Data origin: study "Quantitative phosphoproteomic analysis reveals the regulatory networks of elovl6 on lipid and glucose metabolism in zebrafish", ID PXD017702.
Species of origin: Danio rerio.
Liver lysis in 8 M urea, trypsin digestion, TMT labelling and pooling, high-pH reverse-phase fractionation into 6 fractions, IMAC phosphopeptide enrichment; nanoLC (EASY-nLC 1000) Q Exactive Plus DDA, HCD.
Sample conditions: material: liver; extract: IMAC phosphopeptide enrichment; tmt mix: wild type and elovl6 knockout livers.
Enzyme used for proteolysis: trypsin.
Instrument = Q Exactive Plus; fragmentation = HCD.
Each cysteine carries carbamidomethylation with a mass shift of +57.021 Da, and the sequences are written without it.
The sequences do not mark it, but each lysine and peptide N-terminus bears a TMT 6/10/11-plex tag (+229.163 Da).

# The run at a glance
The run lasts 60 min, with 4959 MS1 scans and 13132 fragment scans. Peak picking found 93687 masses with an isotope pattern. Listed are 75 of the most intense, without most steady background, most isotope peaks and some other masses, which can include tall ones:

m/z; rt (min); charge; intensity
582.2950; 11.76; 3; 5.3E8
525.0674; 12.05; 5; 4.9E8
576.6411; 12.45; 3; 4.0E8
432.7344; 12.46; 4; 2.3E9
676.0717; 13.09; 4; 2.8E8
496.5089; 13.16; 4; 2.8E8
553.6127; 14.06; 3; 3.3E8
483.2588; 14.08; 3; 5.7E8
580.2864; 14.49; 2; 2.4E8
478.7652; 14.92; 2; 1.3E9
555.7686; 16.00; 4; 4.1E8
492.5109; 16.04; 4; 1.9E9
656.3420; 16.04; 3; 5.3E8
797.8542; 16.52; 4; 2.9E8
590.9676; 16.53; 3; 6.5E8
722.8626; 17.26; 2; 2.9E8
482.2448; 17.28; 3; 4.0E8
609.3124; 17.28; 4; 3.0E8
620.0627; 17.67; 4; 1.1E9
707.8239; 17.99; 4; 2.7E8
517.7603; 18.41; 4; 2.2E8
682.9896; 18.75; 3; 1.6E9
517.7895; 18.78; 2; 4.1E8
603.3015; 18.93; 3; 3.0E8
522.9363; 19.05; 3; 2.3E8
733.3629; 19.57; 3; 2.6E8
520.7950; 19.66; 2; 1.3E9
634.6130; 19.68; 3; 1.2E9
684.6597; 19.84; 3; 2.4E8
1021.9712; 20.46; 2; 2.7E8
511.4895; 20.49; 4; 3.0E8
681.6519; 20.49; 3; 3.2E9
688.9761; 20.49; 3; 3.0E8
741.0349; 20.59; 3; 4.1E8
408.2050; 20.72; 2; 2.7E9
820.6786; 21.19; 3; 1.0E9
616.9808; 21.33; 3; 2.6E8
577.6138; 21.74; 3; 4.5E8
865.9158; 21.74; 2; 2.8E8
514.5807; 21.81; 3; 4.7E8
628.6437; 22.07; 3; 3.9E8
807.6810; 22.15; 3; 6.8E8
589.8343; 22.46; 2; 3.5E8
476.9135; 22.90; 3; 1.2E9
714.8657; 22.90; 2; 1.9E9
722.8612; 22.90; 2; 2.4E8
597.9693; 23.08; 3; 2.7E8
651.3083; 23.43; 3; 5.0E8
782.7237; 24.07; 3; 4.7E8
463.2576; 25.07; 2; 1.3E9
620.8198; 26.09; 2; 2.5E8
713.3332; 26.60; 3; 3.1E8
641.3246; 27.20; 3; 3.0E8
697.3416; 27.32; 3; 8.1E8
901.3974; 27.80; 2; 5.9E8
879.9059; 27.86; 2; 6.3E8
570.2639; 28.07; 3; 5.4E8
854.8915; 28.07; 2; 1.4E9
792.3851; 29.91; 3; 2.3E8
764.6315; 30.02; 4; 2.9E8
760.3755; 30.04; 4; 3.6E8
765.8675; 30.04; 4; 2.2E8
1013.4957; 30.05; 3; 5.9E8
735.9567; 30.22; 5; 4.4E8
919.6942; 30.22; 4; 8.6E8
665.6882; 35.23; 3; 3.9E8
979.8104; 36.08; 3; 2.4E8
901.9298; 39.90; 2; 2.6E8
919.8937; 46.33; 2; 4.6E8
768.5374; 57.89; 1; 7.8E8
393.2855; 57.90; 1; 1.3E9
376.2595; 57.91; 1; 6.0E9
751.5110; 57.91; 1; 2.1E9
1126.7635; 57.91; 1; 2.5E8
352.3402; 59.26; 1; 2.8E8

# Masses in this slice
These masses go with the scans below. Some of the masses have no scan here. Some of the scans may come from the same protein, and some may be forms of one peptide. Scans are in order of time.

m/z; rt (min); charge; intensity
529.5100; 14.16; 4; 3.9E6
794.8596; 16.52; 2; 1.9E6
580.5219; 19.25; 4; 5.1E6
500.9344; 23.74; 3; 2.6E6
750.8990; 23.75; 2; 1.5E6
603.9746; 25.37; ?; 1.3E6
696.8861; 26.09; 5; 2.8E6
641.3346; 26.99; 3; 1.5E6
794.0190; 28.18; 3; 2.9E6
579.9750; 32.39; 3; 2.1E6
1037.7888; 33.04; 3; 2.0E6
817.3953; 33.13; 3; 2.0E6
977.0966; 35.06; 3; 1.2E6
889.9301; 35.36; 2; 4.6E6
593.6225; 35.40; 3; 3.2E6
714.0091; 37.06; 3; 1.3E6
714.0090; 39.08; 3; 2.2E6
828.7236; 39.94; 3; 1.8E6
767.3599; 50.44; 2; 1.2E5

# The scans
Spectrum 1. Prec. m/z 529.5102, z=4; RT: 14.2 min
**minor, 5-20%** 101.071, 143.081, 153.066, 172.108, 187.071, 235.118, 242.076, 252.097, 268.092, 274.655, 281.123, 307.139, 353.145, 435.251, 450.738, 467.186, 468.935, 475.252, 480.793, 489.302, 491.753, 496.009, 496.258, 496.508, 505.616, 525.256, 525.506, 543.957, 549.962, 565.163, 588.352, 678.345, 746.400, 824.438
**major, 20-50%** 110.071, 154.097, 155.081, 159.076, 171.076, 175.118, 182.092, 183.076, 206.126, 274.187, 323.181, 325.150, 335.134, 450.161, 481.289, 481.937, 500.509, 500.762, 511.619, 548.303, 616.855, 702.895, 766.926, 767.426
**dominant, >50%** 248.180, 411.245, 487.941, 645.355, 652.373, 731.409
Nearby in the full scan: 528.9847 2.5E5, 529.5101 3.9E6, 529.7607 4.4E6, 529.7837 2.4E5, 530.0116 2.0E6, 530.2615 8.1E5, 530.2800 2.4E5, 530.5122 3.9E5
Labelled peaks:
y1 +R 175.118
y2 +V 274.187
y3 +H 411.245
y3++ 206.126
y4 +H 548.303
y4++ 274.655
y5 +P 645.355
y5++ 323.181
y6 +T 746.400
precursor-NH3++++ 525.256
immonium Q 101.071
immonium H 110.071
precursor-NH3++++ M+1 525.506
Sequences that fit:
#1 QAS(ph)TDAGTAGTVTPHHVR, tentative, 45%
#2 QAST(ph)DAGTAGTVTPHHVR, speculative, 35%
#3 QASTDAGT(ph)AGTVTPHHVR, speculative, 5%
The fragments leave the site open.
Protein: Transcriptional coactivator YAP1 (yap1, Q1L8J7)

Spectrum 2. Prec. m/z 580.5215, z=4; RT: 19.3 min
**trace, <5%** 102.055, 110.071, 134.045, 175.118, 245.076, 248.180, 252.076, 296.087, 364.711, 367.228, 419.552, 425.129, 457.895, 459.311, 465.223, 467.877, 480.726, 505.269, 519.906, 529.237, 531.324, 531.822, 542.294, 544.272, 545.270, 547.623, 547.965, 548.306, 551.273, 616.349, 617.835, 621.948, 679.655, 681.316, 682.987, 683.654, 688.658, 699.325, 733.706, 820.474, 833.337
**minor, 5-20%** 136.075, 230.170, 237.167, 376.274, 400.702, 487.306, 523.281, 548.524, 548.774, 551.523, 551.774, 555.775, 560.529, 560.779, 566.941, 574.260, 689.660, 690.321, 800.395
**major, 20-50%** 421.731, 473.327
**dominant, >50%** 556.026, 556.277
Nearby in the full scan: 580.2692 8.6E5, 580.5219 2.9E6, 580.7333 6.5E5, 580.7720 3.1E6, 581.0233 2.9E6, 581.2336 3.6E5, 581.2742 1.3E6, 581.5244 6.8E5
Labelled peaks: none
Sequences that fit: unassigned

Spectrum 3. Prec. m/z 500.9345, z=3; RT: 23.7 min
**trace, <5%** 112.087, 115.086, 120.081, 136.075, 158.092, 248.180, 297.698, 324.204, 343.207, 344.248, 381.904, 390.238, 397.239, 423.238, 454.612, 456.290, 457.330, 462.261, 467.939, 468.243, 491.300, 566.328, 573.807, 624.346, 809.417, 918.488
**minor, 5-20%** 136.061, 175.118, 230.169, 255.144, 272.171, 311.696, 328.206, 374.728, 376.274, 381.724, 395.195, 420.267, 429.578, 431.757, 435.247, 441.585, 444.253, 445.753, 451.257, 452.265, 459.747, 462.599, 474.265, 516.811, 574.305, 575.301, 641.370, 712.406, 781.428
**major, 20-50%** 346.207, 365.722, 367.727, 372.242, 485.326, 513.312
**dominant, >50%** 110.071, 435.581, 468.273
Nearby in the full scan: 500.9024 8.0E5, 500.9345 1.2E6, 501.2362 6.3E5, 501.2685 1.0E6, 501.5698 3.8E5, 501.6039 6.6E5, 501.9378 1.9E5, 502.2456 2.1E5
Labelled peaks:
y1 +R 175.118
y2 +P 272.171
y3 +A 343.207
y4 +L 456.290
y5 +G 513.312
y6 +Q 641.370
y7 +A 712.406
b2 +AA 372.242
b3 +L 485.326
b4++ +H 311.696
b5++ +S(ph) 395.195
y1-NH3 158.092
y2-NH3 255.144
y6-NH3 624.346
y8-H3PO4 781.428
y9-H3PO4 918.488
y9-H3PO4++ 459.747
b5-H3PO4++ 346.207
b6-H3PO4++ 381.724
b7-H3PO4++ 445.753
b8-H3PO4++ 474.265
b10-H3PO4++ 566.328
a2 344.248
a3 457.330
precursor-H3PO4+++ 468.273
immonium H 110.071
immonium R-NH3 112.087
cleaved tag 230.169
Sequences that fit:
#1 AALHS(ph)AQGLAPR, firm, 99%
Protein: Titin isoform X1 (ttn.2, A0AC58GHF7)

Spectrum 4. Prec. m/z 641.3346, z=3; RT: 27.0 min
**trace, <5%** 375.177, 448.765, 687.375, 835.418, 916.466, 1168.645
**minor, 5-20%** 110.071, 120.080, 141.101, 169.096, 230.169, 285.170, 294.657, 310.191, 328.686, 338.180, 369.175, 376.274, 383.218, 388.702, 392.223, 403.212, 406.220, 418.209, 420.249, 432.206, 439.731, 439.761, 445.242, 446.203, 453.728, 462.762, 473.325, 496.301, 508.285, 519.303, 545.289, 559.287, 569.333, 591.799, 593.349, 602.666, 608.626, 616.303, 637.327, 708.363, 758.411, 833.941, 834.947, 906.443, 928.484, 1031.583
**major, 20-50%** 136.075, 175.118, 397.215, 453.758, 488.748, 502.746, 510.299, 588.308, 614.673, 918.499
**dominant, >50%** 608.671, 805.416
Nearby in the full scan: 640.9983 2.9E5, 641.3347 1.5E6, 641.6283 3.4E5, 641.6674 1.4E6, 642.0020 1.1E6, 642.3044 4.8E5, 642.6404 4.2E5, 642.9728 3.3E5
Labelled peaks:
y1 +R 175.118
y2 +Y 338.180
y4 +AV 508.285
y5 +E 637.327
y6 +A 708.363
y7 +P 805.416
y7++ 403.212
y8 +L 918.499
y9 +L 1031.583
y10 +H 1168.645
b5++ 446.203
b6++ +L 502.746
b7++ +L 559.287
b3-H3PO4 569.333
b3-H3PO4++ 285.170
b4-H3PO4++ 328.686
b5-H3PO4++ 397.215
b6-H3PO4++ 453.758
b7-H3PO4++ 510.299
precursor-H3PO4+++ 608.671
PA-CO internal 141.101
PA internal 169.096
PAEA internal 369.175
immonium H 110.071
immonium Y 136.075
cleaved tag 230.169
Sequences that fit:
#1 RNS(ph)SHLLPAEAVYR, good, 95%
#2 RNSS(ph)HLLPAEAVYR, speculative, 5%
The fragments leave the site open.
Protein: Diacylglycerol kinase (dgkza, A0A8M9Q2N7)

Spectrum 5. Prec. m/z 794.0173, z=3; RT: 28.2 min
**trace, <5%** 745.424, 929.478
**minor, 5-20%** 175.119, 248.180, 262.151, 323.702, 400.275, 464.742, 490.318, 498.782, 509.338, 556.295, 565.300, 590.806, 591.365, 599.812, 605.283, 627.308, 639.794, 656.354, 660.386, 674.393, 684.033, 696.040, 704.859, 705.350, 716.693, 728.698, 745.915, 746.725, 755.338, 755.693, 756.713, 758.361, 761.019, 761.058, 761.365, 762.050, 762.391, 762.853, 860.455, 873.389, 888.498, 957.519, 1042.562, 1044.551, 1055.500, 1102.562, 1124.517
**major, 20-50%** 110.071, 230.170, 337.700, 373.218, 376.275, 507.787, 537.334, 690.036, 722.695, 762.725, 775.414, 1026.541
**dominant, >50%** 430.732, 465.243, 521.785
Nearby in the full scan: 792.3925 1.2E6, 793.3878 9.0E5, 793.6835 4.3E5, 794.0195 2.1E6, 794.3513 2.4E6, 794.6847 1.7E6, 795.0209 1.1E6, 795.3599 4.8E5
Labelled peaks:
y1 +K 376.275
y2 +N 490.318
y3 +T 591.365
y4 +S(ph) 758.361
y5 +D 873.389
b2 +GL 400.275
b3 +H 537.334
b4 +H 674.393
b4++ 337.700
b5 +A 745.424
b5++ 373.218
b6 +D 860.455
b6++ 430.732
y4-H3PO4 660.386
y5-H3PO4 775.414
y6-H3PO4 888.498
y7-H3PO4 1055.500
b7-H3PO4 929.478
b7-H3PO4++ 465.243
b8-H3PO4 1042.562
b8-H3PO4++ 521.785
b9-H3PO4++ 565.300
b9-H2O++ 605.283
b12-H3PO4++ 762.853
a3 509.338
immonium H 110.071
cleaved tag 230.170
Sequences that fit:
#1 GLHHADS(ph)ISS(ph)IDS(ph)TNK, tentative, 60%
#2 GLHHADS(ph)IS(ph)SIDS(ph)TNK, speculative, 35%
The fragments leave the site open.
Protein: Phospholipase (pld1a, B0V1J1)

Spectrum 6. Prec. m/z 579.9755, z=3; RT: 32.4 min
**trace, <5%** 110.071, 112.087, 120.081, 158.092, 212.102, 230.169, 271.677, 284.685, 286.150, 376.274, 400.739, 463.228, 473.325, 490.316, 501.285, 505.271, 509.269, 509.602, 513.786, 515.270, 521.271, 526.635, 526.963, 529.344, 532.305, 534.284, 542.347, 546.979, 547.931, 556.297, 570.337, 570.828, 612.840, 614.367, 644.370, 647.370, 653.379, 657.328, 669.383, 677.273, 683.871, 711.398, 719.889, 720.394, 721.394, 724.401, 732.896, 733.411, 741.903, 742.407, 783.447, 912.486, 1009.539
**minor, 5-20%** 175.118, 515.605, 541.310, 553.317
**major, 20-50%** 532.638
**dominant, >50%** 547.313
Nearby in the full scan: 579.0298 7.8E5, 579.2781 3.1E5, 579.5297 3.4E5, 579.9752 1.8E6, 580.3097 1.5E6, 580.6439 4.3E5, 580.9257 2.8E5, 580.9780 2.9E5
Labelled peaks:
y1 +R 175.118
y4 +ILQ 529.344
y5 +D 644.370
y6++ +R 400.739
y8++ +PE 513.786
y1-NH3 158.092
y2-NH3 286.150
y6-NH3 783.447
y7-NH3 912.486
y8-NH3 1009.539
y8-NH3++ 505.271
b3-H3PO4 501.285
b4-H3PO4 614.367
b8-H3PO4++ 556.297
b9-H3PO4++ 612.840
b10-H3PO4++ 669.383
b11-H3PO4++ 733.411
precursor-H3PO4+++ 547.313
PERDIL internal 724.401
immonium R-NH3 112.087
cleaved tag 230.169
Sequences that fit:
#1 TTS(ph)LPERDILQR, tentative, 45%
#2 T(ph)TSLPERDILQR, speculative, 30%
#3 TT(ph)SLPERDILQR, speculative, 20%
The fragments leave the site open.
Protein: AP-4 complex accessory subunit RUSC2 isoform X1 (rusc2, A0A8M2BCE9)

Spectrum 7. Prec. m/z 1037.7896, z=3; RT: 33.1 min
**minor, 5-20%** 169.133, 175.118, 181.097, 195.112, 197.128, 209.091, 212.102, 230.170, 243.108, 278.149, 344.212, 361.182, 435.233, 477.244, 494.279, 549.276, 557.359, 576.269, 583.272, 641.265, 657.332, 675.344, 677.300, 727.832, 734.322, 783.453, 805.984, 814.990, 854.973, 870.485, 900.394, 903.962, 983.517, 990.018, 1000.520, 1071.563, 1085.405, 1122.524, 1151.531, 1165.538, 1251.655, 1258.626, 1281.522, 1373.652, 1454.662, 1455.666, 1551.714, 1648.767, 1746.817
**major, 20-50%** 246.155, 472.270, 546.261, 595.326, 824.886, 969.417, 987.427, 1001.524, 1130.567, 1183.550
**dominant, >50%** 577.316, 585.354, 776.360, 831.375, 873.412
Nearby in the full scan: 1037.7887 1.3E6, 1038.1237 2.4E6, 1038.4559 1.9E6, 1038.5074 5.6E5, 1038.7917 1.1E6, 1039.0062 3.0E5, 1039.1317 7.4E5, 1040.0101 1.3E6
Labelled peaks:
y1 +R 175.118
y2 +A 246.155
y3 +D 361.182
y3++ 181.097
y5 +GQ 546.261
y6 +M 677.300
y7 +G 734.322
y8 +P 831.375
y10 +SS(ph) 1085.405
y12 +PV 1281.522
y12++ 641.265
b1 +N 344.212
b2 +Q 472.270
b3 +L 585.354
b5 +PT 783.453
b6 +S 870.485
b7 +M 1001.524
b8 +E 1130.567
b9 +Q 1258.626
b10 +D 1373.652
y9-H3PO4 900.394
y10-H3PO4 987.427
y12-H3PO4 1183.550
b7-H2O 983.517
a3 557.359
PV-CO internal 169.133
PV internal 197.128
NP internal 212.102
QN internal 243.108
cleaved tag 230.170
Sequences that fit:
#1 NQLPTSMEQDGGTQNPVSS(ph)PGMGQDAR, good, 85%
Protein: Transcriptional coactivator YAP1 (yap1, Q1L8J7)

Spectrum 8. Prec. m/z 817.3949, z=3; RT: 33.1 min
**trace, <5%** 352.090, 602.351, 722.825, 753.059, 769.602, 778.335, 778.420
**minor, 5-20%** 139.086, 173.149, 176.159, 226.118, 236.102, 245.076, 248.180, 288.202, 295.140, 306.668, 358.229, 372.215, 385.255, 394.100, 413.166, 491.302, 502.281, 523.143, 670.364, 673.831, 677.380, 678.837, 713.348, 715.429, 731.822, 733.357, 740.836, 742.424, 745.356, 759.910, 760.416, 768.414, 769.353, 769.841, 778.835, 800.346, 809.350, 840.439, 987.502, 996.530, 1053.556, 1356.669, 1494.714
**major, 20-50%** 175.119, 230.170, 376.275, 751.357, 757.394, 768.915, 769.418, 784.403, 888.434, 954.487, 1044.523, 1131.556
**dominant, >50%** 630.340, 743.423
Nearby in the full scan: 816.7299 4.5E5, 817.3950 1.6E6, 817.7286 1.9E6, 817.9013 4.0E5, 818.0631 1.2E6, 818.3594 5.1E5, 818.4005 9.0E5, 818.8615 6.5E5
Labelled peaks:
y1 +R 175.119
y2 +I 288.202
y3 +P 385.255
y6 +GNN 670.364
y7 +S 757.394
y8 +M 888.434
y9 +V 987.502
y10 +G 1044.523
y11 +S 1131.556
y13 +PQ 1356.669
y13++ 678.837
b1 +Q 358.229
b3 +GS 502.281
b4 +Q 630.340
b5 +L 743.423
y14-H3PO4++ 713.348
b8-H3PO4 996.530
a5 715.429
PQ internal 226.118
PSS(ph) internal 352.090
cleaved tag 230.170
Sequences that fit:
#1 QGSQLPSS(ph)PQSGVMSGNNPIR, good, 90%
#2 QGSQLPS(ph)SPQSGVMSGNNPIR, speculative, 5%
The fragments leave the site open.
Protein: Transcriptional coactivator YAP1 (yap1, Q1L8J7)

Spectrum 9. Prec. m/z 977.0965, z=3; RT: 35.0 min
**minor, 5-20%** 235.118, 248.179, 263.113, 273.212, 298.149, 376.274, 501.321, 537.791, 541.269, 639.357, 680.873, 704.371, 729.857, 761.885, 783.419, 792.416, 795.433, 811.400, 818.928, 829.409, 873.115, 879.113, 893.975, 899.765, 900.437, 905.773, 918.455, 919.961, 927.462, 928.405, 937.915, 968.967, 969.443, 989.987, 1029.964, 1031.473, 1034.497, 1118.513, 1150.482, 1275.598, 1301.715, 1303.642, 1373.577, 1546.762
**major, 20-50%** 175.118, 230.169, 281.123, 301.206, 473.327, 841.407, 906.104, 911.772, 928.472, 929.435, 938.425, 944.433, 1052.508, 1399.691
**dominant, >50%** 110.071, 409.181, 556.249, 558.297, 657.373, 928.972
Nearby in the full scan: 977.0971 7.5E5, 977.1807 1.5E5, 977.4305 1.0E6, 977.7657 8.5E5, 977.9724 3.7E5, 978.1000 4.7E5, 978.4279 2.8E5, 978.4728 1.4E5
Labelled peaks: none
Sequences that fit: unidentified

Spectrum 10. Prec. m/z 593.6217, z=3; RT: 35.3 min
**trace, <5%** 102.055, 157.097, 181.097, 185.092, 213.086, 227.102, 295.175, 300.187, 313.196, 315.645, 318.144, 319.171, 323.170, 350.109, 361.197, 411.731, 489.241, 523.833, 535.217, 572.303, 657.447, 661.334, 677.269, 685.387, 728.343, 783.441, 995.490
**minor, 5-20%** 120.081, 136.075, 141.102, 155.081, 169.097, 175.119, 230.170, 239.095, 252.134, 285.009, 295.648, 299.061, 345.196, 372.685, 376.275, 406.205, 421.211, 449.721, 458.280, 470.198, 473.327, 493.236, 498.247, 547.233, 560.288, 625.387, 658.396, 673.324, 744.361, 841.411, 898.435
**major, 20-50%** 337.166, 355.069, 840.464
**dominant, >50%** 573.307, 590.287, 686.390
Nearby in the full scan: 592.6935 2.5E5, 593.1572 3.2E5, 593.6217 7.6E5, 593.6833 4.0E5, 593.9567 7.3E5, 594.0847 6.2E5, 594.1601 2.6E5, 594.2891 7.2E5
Labelled peaks:
y1 +R 175.119
y3 +SG 319.171
y4 +S 406.205
y5 +S 493.236
y6 +P 590.287
y6++ 295.648
y9++ +PAT(ph) 470.198
y11++ +PG 547.233
b1 +D 345.196
b2 +L 458.280
b3 +D 573.307
b4 +L 686.390
b5 +P 783.441
b6 +G 840.464
y7-H3PO4 673.324
y7-H3PO4++ 337.166
y8-H3PO4 744.361
y8-H3PO4++ 372.685
y9-H3PO4 841.411
y9-H3PO4++ 421.211
y10-H3PO4 898.435
y10-H3PO4++ 449.721
y11-H3PO4 995.490
y11-H3PO4++ 498.247
a4 658.396
PA-CO internal 141.102
PG internal 155.081
PS-CO internal 157.097
PA internal 169.097
PS internal 185.092
PGP internal 252.134
PGPA internal 323.170
PAT(ph) internal 350.109
cleaved tag 230.170
Sequences that fit:
#1 DLDLPGPAT(ph)PSSSGR, firm, 99%
Protein: Brahma protein-like protein 1 (smarca4a, Q7ZSY3)

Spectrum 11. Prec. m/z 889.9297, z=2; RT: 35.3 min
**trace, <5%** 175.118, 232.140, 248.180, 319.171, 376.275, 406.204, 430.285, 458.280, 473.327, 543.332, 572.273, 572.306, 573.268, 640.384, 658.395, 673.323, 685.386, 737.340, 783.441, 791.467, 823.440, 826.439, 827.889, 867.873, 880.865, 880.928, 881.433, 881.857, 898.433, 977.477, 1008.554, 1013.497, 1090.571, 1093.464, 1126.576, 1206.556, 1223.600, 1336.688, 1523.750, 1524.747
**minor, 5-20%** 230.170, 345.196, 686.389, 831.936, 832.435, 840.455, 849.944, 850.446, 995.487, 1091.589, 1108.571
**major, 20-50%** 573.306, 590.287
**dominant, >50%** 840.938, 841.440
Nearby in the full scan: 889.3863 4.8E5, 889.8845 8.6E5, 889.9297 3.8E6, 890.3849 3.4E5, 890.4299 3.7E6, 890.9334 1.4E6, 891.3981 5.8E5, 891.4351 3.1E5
The same neutral mass as scan 10, in a different charge state and at about the same time. Shared peaks include that scan's b2, b3, b4, b5, y1, y3, y4 and y6.
Labelled peaks:
y1 +R 175.118
y2 +G 232.140
y3 +S 319.171
y4 +S 406.204
y6 +PS 590.287
y11 1093.464
y12 +L 1206.556
b1 +D 345.196
b2 +L 458.280
b3 +D 573.306
b4 +L 686.389
b5 +P 783.441
b8 +GPA 1008.554
y6-H2O 572.273
y7-H3PO4 673.323
y10-H3PO4 898.433
y11-H3PO4 995.487
y12-H3PO4 1108.571
y13-H3PO4 1223.600
y14-H3PO4 1336.688
b9-H3PO4 1091.589
a2 430.285
a4 658.395
precursor-H3PO4++ 840.938
precursor-H2O++ 880.928
cleaved tag 230.170
precursor-H3PO4++ M+1 841.440
Sequences that fit:
#1 DLDLPGPAT(ph)PSSSGR, firm, 99%
Protein: Brahma protein-like protein 1 (smarca4a, Q7ZSY3)

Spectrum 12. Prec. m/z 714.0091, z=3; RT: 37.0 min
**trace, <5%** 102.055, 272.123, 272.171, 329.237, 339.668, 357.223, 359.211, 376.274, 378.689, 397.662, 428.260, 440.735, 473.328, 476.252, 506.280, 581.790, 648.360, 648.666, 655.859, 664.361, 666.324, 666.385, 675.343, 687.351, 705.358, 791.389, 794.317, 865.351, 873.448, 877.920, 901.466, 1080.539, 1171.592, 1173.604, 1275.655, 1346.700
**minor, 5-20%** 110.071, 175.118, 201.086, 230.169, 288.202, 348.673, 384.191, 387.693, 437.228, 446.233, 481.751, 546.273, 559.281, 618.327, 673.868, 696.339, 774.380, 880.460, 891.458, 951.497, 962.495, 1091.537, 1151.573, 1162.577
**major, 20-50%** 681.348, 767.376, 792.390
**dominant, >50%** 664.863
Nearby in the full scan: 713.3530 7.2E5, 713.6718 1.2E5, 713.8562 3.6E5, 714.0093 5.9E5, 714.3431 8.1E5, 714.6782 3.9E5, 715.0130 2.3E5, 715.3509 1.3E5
Labelled peaks:
y1 +R 175.118
y2 +L 288.202
y6 794.317
y6++ 397.662
y7 +A 865.351
b1 +V 329.237
b4 +SSD 618.327
b5 +S 705.358
b6 +S 792.390
b7 +V 891.458
b8 +A 962.495
b9 +E 1091.537
b10 +A 1162.577
b11 +L 1275.655
b12 +A 1346.700
y3-H3PO4 357.223
y5-H3PO4 559.281
y6-H3PO4 696.339
y6-H3PO4++ 348.673
y7-H3PO4 767.376
y7-H3PO4++ 384.191
y8-H3PO4 880.460
y8-H3PO4++ 440.735
y9-H3PO4 951.497
y9-H3PO4++ 476.252
y10-H3PO4 1080.539
y11-H3PO4 1151.573
b5-H2O 687.351
b6-H2O 774.380
b7-H2O 873.448
b16-H3PO4++ 877.920
precursor-H3PO4+++ 681.348
AE internal 201.086
AEA internal 272.123
immonium E 102.055
immonium H 110.071
cleaved tag 230.169
Sequences that fit:
#1 VSSDSSVAEALAHSDS(ph)LR, good, 85%
#2 VSSDSSVAEALAHS(ph)DSLR, speculative, 10%
The fragments leave the site open.
Protein: Diacylglycerol kinase (dgkza, A0A8M9Q2N7)

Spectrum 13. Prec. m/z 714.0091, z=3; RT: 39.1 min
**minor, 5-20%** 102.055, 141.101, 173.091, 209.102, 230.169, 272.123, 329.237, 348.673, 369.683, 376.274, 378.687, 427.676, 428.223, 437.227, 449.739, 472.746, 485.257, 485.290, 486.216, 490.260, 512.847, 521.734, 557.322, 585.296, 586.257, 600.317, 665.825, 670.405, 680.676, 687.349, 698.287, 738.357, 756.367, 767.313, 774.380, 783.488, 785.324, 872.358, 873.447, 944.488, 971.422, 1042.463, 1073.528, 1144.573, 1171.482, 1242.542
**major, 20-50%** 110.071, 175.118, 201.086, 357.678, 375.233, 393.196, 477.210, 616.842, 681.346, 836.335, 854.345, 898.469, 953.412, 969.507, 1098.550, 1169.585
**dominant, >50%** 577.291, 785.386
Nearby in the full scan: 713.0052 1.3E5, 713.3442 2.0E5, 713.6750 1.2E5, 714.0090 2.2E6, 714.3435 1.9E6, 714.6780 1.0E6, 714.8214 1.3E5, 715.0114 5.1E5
Labelled peaks:
y1 +R 175.118
y3 +SL 375.233
y4 +D 490.260
y5 +S 577.291
y6++ +H 357.678
y7 +A 785.386
y7++ 393.196
y8 +L 898.469
y8++ 449.739
y9 +A 969.507
y9++ 485.257
y10 +E 1098.550
y11 +A 1169.585
y11++ 585.296
b1 +V 329.237
b4 +S(ph)SD 698.287
b5 +S 785.324
b6 +S 872.358
b7 +V 971.422
b8 +A 1042.463
b10 +EA 1242.542
y6-H2O++ 348.673
b3-H3PO4 485.290
b4-H3PO4 600.317
b5-H3PO4 687.349
b5-H2O 767.313
b6-H3PO4 774.380
b6-H2O 854.345
b7-H3PO4 873.447
b7-H2O 953.412
b8-H3PO4 944.488
b9-H3PO4 1073.528
b10-H3PO4 1144.573
precursor-H3PO4+++ 681.346
AE-CO internal 173.091
AE internal 201.086
AH internal 209.102
AEA internal 272.123
immonium E 102.055
immonium H 110.071
cleaved tag 230.169
Sequences that fit:
#1 VS(ph)SDSSVAEALAHSDSLR, tentative, 55%
#2 VSS(ph)DSSVAEALAHSDSLR, tentative, 45%
The fragments leave the site open.
Protein: Diacylglycerol kinase (dgkza, A0A8M9Q2N7)

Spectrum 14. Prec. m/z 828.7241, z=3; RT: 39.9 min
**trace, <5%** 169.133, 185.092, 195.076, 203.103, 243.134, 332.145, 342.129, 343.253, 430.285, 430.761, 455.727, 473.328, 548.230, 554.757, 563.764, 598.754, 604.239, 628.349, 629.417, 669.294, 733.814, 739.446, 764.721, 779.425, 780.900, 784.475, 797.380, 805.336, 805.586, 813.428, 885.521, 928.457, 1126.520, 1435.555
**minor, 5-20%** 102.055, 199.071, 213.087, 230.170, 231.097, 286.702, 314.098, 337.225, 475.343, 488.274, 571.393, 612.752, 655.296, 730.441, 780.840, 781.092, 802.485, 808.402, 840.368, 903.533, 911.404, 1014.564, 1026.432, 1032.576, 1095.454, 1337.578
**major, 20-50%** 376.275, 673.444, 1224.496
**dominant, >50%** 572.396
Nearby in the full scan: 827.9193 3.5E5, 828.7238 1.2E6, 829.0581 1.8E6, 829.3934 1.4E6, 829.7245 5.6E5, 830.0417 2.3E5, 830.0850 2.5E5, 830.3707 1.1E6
Labelled peaks: none
Sequences that fit: not identified

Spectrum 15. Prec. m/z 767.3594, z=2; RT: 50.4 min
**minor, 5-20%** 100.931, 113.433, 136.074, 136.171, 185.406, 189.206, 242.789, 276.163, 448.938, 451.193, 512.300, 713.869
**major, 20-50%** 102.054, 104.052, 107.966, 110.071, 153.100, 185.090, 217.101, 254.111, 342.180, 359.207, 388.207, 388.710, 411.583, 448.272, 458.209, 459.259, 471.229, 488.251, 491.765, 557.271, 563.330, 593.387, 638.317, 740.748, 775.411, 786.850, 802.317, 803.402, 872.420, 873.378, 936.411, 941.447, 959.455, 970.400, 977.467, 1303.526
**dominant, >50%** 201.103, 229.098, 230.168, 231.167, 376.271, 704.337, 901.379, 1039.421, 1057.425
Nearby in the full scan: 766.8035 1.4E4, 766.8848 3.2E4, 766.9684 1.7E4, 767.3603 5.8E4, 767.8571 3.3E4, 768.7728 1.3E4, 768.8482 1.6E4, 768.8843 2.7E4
Labelled peaks:
y2 +LV 231.167
y4 +PM 459.259
b1 +E 359.207
b2 +E 488.251
b4 +S(ph)F 802.317
b5 +V 901.379
b9 1303.526
b3-H3PO4 557.271
b4-H3PO4 704.337
b5-H3PO4 803.402
b6-H2O 970.400
b7-H3PO4 977.467
b7-H2O 1057.425
PML internal 342.180
immonium E 102.054
immonium M 104.052
cleaved tag 230.168
Sequences that fit:
#1 EES(ph)FVSSPMLV, firm, 99%
Protein: Nectin cell adhesion molecule 3 (pvrl2l, A0A8M6YUI4)

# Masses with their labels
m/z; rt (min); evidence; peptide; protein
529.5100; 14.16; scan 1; QAS(ph)TDAGTAGTVTPHHVR (site uncertain); yap1
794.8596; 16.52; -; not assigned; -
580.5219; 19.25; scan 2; not assigned; -
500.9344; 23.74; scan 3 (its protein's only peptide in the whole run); AALHS(ph)AQGLAPR; ttn.2 (rests on one peptide)
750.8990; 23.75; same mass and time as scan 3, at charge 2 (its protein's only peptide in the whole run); AALHS(ph)AQGLAPR; ttn.2 (rests on one peptide)
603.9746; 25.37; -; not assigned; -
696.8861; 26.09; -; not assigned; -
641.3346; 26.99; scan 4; RNS(ph)SHLLPAEAVYR (site uncertain); dgkza
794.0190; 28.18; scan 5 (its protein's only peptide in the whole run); GLHHADS(ph)ISS(ph)IDS(ph)TNK (site uncertain); pld1a (rests on one peptide)
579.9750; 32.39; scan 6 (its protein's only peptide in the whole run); TTS(ph)LPERDILQR (site uncertain); rusc2 (rests on one peptide)
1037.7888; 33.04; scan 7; NQLPTSMEQDGGTQNPVSS(ph)PGMGQDAR; yap1
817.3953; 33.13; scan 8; QGSQLPSS(ph)PQSGVMSGNNPIR (site uncertain); yap1
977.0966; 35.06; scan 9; not assigned; -
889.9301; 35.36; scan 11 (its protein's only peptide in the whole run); DLDLPGPAT(ph)PSSSGR; smarca4a (rests on one peptide)
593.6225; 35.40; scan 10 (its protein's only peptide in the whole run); DLDLPGPAT(ph)PSSSGR; smarca4a (rests on one peptide)
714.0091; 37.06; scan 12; VSSDSSVAEALAHSDS(ph)LR (site uncertain); dgkza
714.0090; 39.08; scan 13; VS(ph)SDSSVAEALAHSDSLR (site uncertain); dgkza
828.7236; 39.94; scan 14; not assigned; -
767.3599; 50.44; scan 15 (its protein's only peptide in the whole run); EES(ph)FVSSPMLV; pvrl2l (rests on one peptide)

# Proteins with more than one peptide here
- Scans 1, 7 and 8: 3 peptides of Transcriptional coactivator YAP1 (yap1, Q1L8J7). These scans cover residues 67-84, 238-258 and 287-313 of its 442 residues.
- Scans 4, 12 and 13: 2 peptides of Diacylglycerol kinase (dgkza, A0A8M9Q2N7). These scans cover residues 186-199 and 1098-1115 of its 1294 residues.